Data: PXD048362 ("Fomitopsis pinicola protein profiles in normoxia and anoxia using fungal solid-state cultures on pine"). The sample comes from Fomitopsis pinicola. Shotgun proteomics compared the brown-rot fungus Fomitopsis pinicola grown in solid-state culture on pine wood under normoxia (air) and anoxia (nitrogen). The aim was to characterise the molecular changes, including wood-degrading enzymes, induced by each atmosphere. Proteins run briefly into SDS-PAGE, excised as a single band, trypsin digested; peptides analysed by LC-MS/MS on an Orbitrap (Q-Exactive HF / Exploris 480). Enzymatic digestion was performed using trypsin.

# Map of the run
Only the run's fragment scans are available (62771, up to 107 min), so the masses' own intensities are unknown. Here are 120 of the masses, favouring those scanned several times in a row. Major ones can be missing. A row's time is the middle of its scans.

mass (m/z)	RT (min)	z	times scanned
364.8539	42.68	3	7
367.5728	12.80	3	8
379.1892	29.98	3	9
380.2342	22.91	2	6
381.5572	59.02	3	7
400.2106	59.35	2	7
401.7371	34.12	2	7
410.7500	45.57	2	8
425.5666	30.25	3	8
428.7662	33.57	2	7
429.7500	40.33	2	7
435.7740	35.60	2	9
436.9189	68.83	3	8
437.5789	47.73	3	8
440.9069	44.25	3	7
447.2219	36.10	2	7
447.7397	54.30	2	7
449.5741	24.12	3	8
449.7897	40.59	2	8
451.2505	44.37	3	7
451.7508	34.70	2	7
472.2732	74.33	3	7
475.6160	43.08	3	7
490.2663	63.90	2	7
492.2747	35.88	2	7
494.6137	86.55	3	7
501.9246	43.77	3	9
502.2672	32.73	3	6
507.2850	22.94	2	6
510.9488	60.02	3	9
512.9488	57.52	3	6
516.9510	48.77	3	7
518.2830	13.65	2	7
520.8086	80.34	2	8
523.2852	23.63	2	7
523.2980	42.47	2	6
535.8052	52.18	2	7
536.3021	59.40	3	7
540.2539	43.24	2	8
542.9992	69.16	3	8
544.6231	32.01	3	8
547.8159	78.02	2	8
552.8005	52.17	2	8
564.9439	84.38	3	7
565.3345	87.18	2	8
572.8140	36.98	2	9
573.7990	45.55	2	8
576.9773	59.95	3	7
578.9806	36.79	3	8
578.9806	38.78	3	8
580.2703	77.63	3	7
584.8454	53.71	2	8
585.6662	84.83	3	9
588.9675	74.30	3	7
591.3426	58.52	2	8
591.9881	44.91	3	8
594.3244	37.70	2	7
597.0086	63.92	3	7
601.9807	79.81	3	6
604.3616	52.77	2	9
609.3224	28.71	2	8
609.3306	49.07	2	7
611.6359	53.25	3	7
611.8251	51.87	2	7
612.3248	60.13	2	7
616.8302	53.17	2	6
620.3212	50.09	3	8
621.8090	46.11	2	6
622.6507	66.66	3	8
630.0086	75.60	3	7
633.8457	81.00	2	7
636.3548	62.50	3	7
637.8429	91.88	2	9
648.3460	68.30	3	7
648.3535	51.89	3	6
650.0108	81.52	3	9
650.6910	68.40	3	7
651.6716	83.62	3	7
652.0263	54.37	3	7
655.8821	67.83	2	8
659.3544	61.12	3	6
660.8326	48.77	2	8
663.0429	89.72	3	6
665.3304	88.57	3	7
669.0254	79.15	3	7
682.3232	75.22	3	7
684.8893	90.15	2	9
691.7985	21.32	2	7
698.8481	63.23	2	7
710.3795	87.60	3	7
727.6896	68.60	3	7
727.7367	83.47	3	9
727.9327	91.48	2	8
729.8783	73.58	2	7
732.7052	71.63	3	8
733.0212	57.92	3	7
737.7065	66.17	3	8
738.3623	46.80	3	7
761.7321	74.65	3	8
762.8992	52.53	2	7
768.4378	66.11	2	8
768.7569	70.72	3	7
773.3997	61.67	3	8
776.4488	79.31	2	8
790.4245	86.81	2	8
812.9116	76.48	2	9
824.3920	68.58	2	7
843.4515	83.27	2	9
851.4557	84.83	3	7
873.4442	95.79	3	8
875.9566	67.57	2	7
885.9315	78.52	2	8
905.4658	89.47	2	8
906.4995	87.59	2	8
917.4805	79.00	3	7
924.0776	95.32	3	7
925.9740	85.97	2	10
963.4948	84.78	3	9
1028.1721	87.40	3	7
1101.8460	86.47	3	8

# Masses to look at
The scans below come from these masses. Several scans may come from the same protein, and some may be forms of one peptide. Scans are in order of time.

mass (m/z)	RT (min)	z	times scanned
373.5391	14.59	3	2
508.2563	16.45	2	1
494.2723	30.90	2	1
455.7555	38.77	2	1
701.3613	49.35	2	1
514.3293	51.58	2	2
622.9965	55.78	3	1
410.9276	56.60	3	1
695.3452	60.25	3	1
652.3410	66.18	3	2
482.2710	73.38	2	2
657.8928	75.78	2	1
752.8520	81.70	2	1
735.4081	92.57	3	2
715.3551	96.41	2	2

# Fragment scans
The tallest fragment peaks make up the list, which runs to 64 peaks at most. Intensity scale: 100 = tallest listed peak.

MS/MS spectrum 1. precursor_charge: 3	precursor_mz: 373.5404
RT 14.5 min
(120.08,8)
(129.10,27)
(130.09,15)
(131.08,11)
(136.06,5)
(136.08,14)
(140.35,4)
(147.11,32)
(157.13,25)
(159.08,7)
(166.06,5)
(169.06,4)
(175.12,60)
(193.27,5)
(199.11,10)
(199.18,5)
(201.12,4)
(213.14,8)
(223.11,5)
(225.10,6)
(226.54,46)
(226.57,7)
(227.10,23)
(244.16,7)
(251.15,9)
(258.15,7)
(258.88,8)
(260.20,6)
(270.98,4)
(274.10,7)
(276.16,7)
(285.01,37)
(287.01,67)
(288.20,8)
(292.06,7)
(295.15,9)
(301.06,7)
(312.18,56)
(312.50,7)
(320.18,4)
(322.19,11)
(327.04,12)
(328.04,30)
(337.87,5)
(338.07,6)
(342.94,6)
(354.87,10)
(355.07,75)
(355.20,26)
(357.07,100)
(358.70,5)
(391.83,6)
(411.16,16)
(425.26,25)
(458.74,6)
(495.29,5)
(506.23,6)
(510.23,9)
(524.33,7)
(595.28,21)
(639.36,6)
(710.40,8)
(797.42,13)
Assigned peaks:
ion	m/z
a2	157.13
y1	175.12
y3^2	213.14
int. SAD	274.10
y2-NH3	295.15
y2	312.18
y5^2	320.18
b3	322.19
int. HSAD	411.16
y3	425.26
y8-H2O^2	458.74
y4	524.33
b6	595.28
y5	639.36
y6	710.40
y7	797.42
Peptide call: ALHSADVIHR, 0.85; or ALHSADVLHR, 0.15
Source protein: Mitogen-activated protein kinase (FOMPIDRAFT_1166875, S8F5X1, Fomitopsis schrenkii)

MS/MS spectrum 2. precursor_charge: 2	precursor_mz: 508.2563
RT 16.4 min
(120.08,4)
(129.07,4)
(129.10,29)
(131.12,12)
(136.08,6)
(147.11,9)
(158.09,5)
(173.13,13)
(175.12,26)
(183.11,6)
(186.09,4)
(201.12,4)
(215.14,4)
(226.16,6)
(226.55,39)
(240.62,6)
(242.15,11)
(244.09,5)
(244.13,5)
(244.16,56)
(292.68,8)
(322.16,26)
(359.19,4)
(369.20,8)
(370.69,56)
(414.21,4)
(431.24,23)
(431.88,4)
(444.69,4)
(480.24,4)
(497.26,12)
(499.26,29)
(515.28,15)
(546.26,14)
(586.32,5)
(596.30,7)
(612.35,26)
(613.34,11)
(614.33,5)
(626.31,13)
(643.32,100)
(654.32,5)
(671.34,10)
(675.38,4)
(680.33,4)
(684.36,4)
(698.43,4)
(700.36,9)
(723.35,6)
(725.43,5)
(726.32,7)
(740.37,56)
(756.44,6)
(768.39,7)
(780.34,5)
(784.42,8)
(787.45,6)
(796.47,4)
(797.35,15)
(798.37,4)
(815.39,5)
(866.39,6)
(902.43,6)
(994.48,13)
Assigned peaks:
ion	m/z
y1-H2O	129.10
y1	147.11
a2	173.13
b2-H2O	183.11
b2	201.12
y2-H2O	226.16
y2	244.16
y3	359.19
y5	515.28
y6	586.32
y7	700.36
y8-NH3	798.37
y8	815.39
y9	902.43
Peptide call: LSDNAGVDPK, 0.99
Source protein: ATP-dependent (S)-NAD(P)H-hydrate dehydratase (FOMPIDRAFT_1143035, S8FP36, Fomitopsis schrenkii)
Likely interfering peptide: GGRVEIIANDQGHR/3 at m/z 507.93, with y1 175.12, y3 369.20, y4 497.26, b5 499.26, b7 725.43, b8 796.47

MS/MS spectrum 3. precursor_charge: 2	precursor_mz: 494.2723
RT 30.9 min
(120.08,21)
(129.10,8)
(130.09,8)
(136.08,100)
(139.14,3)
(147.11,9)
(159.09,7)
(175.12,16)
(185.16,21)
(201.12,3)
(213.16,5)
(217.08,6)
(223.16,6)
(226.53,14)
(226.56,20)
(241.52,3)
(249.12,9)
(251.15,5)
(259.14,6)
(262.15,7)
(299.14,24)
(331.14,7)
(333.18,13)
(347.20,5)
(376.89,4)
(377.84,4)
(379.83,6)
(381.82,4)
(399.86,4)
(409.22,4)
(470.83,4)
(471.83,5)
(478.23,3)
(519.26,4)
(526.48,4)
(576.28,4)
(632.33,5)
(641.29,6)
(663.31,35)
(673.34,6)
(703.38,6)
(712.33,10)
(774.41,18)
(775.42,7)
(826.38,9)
Assigned peaks:
ion	m/z
y1-H2O	129.10
y1-NH3	130.09
y1	147.11
Imm-W	159.09
y3	333.18
y4	519.26
Peptide call: KPSRWADK, 0.45
Source protein: Snurportin-1 (DAEQUDRAFT_674805, A0A165N5G2, Daedalea quercina), if the peptide is right

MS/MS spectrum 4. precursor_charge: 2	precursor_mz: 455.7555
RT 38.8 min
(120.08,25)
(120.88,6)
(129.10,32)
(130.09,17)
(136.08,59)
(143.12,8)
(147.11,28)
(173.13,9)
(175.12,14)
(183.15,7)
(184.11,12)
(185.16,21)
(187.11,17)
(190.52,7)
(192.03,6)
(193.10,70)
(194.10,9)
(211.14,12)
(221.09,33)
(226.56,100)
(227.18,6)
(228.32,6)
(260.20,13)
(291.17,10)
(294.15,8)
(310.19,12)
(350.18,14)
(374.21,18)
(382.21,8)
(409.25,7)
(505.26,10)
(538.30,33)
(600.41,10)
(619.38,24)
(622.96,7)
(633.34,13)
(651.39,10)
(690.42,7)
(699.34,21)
Assigned peaks:
ion	m/z
y1-H2O	129.10
y1-NH3	130.09
Imm-Y	136.08
y1	147.11
a2	193.10
b2	221.09
y5^2	310.19
int. PLY	374.21
y3	409.25
y5	619.38
y6	690.42
Peptide call: GYAPLYVK, 0.95
Source protein: AAA+ ATPase domain-containing protein (FOMPIDRAFT_1022234, S8EJV3, Fomitopsis schrenkii)

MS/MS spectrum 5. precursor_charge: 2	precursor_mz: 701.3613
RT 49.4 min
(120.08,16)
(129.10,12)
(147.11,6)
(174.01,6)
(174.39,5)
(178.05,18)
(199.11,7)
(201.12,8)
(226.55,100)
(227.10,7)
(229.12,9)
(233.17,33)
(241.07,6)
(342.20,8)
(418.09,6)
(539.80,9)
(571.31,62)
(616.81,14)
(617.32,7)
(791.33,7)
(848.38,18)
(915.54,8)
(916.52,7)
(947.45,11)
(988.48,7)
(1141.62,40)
Assigned peaks:
ion	m/z
a2	201.12
b2	229.12
b3	342.20
y8	848.38
y9	947.45
Peptide call: EVLIVGGVGC[+57.0215]NER, 0.70
Source protein: N(6)-L-threonylcarbamoyladenine synthase (DAEQUDRAFT_700796, A0A165UDY6, Daedalea quercina), if the peptide is right

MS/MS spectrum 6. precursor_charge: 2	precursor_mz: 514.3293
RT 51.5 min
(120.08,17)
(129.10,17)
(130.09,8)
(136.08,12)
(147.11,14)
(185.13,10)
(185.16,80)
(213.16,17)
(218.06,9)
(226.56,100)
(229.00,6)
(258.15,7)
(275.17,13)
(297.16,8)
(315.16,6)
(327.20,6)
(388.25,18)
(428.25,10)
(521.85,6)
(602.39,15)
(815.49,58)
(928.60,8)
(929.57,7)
Assigned peaks:
ion	m/z
y1-H2O	129.10
y1-NH3	130.09
y1	147.11
a2	185.16
b2	213.16
y2-NH3	258.15
y2	275.17
int. GGVT	315.16
b4	327.20
y3	388.25
y5	602.39
y8	815.49
y9	928.60
Peptide call: VLGGVTILQK, 0.99
Source protein: ATP-dependent (S)-NAD(P)H-hydrate dehydratase (FOMPIDRAFT_1143035, S8FP36, Fomitopsis schrenkii)

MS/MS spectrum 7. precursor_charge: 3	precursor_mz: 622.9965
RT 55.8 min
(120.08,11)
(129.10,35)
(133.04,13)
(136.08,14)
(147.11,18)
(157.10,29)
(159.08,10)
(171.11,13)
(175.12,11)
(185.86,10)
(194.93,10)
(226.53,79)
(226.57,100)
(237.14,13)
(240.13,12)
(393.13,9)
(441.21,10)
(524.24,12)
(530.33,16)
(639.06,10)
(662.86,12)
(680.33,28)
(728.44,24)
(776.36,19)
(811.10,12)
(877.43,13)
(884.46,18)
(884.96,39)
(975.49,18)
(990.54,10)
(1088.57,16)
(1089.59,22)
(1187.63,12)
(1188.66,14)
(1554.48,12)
Assigned peaks:
ion	m/z
a2	129.10
Imm-C(cam)	133.04
y1	147.11
b2	157.10
y6	530.33
y13^2	662.86
b7	680.33
y8	728.44
y18^2	884.46
y18^2 iso1	884.96
y10	975.49
y11	1088.57
y12	1187.63
Peptide call: VGADLSHVIC[+57.0215]SPTAAGAIK, 0.99
Source protein: ATP-dependent (S)-NAD(P)H-hydrate dehydratase (FOMPIDRAFT_1143035, S8FP36, Fomitopsis schrenkii)

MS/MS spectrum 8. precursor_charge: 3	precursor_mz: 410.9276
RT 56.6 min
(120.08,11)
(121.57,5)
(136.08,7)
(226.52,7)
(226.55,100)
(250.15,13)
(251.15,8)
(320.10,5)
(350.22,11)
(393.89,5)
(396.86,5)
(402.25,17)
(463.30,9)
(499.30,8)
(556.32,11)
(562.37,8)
Assigned peaks:
ion	m/z
y5^2	250.15
b2	251.15
b3	350.22
y4	402.25
b4	463.30
y5	499.30
y6	556.32
b5	562.37
Peptide call: LHVLVIGPGLGR, 0.99
Source protein: ATP-dependent (S)-NAD(P)H-hydrate dehydratase (FOMPIDRAFT_1143035, S8FP36, Fomitopsis schrenkii)

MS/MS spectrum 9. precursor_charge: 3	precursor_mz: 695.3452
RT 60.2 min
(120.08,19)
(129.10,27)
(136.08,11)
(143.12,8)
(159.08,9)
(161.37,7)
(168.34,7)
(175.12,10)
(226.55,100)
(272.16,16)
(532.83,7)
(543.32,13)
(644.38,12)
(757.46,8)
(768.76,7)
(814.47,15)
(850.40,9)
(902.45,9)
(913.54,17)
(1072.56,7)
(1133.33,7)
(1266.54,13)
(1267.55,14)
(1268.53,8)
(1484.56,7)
Assigned peaks:
ion	m/z
Imm-F	120.08
y1-H2O	129.10
Imm-Y	136.08
b2	159.08
b3	272.16
b6	543.32
y15^2	850.40
y11	1266.54
y11 iso1	1267.55
Peptide call: SALLSAFKPQYDDTDVEGK, 0.90
Source protein: Actin protein Arp5p (FOMPIDRAFT_101196, S8FI25, Fomitopsis schrenkii)

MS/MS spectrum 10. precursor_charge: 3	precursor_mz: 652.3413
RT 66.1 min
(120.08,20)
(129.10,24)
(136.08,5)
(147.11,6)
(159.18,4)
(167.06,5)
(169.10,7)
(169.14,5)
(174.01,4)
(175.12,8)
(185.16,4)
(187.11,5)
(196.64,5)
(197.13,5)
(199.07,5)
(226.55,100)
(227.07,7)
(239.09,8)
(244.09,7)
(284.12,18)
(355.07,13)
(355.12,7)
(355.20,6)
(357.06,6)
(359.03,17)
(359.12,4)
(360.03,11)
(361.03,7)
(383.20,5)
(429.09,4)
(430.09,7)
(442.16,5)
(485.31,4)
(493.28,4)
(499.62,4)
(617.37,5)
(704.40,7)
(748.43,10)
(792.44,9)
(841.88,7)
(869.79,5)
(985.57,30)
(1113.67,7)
Assigned peaks:
ion	m/z
y1	175.12
b2-H2O	227.07
int. PAD	284.12
b3-H2O	355.12
b4-H2O	442.16
y9^2	493.28
y5	617.37
y6	704.40
y14^2	748.43
y9	985.57
y10	1113.67
Peptide call: EDQSPADVKPALSSLLER, 0.90
Source protein: ATP-dependent (S)-NAD(P)H-hydrate dehydratase (FOMPIDRAFT_1143035, S8FP36, Fomitopsis schrenkii)

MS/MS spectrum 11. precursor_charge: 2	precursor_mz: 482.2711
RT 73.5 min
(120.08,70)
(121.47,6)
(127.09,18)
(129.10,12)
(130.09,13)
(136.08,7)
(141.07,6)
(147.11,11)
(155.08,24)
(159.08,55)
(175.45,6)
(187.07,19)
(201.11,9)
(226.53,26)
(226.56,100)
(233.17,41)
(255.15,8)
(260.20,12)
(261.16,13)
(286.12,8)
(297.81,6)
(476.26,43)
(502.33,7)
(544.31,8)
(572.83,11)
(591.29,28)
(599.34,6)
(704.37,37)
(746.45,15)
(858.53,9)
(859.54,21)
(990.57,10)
Assigned peaks: -
Peptide call: no peptide assigned

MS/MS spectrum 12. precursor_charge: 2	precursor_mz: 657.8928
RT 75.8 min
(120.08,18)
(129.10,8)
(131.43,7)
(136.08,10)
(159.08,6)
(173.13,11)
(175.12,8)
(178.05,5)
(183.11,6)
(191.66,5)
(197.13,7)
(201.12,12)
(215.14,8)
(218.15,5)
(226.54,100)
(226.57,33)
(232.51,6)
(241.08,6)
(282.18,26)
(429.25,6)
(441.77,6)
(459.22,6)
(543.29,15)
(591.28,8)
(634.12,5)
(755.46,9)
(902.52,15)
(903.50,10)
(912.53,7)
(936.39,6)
Assigned peaks:
ion	m/z
Imm-F	120.08
y1-H2O	129.10
a2	173.13
b2-H2O	183.11
b2	201.12
b3-H2O	282.18
y5	429.25
y7	543.29
y9	755.46
y10	902.52
Peptide call: VTVIFVLGGPGAGK, 0.90
Source protein: Uridylate kinase (DAEQUDRAFT_674350, A0A165NEF7, Daedalea quercina)

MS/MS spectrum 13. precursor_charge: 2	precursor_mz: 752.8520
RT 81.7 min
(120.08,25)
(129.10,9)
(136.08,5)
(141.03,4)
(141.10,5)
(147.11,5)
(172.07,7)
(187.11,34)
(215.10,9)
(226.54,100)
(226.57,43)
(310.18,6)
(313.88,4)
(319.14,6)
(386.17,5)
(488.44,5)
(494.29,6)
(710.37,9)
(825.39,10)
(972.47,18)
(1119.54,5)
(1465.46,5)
Assigned peaks:
ion	m/z
Imm-F	120.08
y1-H2O	129.10
Imm-Y	136.08
y1	147.11
int. NG	172.07
a2	187.11
b2	215.10
y2	310.18
int. NGF	319.14
b4	386.17
y4	494.29
y6	710.37
y7	825.39
y8	972.47
y9	1119.54
Peptide call: DVNGFFDSEALYK, 0.99
Source protein: AAA+ ATPase domain-containing protein (FOMPIDRAFT_1022234, S8EJV3, Fomitopsis schrenkii)

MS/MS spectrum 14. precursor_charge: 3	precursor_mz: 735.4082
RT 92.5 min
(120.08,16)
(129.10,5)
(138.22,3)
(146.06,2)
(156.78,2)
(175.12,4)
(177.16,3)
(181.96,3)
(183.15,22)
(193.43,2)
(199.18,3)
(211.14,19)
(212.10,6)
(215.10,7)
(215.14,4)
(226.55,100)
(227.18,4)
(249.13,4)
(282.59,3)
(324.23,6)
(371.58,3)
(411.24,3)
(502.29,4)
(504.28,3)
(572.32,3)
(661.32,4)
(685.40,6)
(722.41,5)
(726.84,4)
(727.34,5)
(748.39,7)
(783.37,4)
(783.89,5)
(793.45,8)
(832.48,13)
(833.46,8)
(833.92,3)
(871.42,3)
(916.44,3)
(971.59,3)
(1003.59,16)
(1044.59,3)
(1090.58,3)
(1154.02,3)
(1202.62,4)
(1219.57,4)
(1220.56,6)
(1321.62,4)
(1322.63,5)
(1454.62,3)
Assigned peaks:
ion	m/z
Imm-F	120.08
y1-H2O	129.10
y9^2	502.29
b5	572.32
b6	685.40
y6	722.41
y7	793.45
b7	832.48
y9	1003.59
Peptide call: KPFAQLFPNASPLAVDFLTK, 0.90
Source protein: Mitogen-activated protein kinase (FOMPIDRAFT_1166875, S8F5X1, Fomitopsis schrenkii)

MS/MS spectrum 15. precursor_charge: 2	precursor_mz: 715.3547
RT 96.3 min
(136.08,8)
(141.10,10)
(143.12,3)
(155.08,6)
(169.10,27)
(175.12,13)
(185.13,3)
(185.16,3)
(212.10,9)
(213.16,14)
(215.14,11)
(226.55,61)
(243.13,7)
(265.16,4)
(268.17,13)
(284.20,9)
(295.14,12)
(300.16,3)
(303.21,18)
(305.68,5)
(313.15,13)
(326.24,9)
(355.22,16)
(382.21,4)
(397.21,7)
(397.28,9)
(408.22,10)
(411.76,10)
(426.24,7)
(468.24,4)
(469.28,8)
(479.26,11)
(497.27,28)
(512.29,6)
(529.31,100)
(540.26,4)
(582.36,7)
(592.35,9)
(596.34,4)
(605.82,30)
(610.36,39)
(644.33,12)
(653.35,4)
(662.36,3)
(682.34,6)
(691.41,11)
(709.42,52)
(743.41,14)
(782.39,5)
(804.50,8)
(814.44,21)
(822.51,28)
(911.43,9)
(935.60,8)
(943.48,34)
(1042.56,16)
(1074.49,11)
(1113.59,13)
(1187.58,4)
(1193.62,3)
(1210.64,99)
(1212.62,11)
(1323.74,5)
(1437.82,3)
Assigned peaks:
ion	m/z
Imm-Y	136.08
y1	175.12
a2	215.14
b2	243.13
y4	540.26
y5	653.35
y6	782.39
y7	911.43
y8	1074.49
y9	1187.58
Peptide call: ELLYEEIMSFR, 0.90
Source protein: Mitogen-activated protein kinase (FOMPIDRAFT_1166875, S8F5X1, Fomitopsis schrenkii)

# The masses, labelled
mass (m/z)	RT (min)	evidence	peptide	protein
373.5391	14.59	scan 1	ALHSADVIHR	Mitogen-activated protein kinase (S8F5X1)
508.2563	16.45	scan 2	LSDNAGVDPK	ATP-dependent (S)-NAD(P)H-hydrate dehydratase (S8FP36)
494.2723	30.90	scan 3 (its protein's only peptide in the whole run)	KPSRWADK (only a guess)	Snurportin-1 (A0A165N5G2), if the peptide is right (rests on one peptide)
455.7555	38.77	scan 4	GYAPLYVK	AAA+ ATPase domain-containing protein (S8EJV3)
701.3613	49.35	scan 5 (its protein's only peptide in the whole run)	EVLIVGGVGC[+57.0215]NER (uncertain)	N(6)-L-threonylcarbamoyladenine synthase (A0A165UDY6), if the peptide is right (rests on one peptide)
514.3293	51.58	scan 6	VLGGVTILQK	ATP-dependent (S)-NAD(P)H-hydrate dehydratase (S8FP36)
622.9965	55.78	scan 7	VGADLSHVIC[+57.0215]SPTAAGAIK	ATP-dependent (S)-NAD(P)H-hydrate dehydratase (S8FP36)
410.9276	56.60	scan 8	LHVLVIGPGLGR	ATP-dependent (S)-NAD(P)H-hydrate dehydratase (S8FP36)
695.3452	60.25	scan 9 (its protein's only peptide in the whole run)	SALLSAFKPQYDDTDVEGK	Actin protein Arp5p (S8FI25) (rests on one peptide)
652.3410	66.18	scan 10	EDQSPADVKPALSSLLER	ATP-dependent (S)-NAD(P)H-hydrate dehydratase (S8FP36)
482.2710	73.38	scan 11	no label	-
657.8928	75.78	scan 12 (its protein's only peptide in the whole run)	VTVIFVLGGPGAGK	Uridylate kinase (A0A165NEF7) (rests on one peptide)
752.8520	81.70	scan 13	DVNGFFDSEALYK	AAA+ ATPase domain-containing protein (S8EJV3)
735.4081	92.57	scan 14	KPFAQLFPNASPLAVDFLTK	Mitogen-activated protein kinase (S8F5X1)
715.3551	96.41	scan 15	ELLYEEIMSFR	Mitogen-activated protein kinase (S8F5X1)

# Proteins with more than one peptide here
- Scans 1, 14 and 15: 3 peptides of Mitogen-activated protein kinase (FOMPIDRAFT_1166875, S8F5X1, Fomitopsis schrenkii). These scans cover residues 156-165, 293-312 and 369-379 of its 384 residues.
- Scans 2, 6, 7, 8 and 10: 5 peptides of ATP-dependent (S)-NAD(P)H-hydrate dehydratase (FOMPIDRAFT_1143035, S8FP36, Fomitopsis schrenkii). These scans cover residues 53-71, 85-114, 171-180 and 193-202 of its 332 residues.
- Scans 4 and 13: 2 peptides of AAA+ ATPase domain-containing protein (FOMPIDRAFT_1022234, S8EJV3, Fomitopsis schrenkii). These scans cover residues 218-230 and 265-272 of its 532 residues.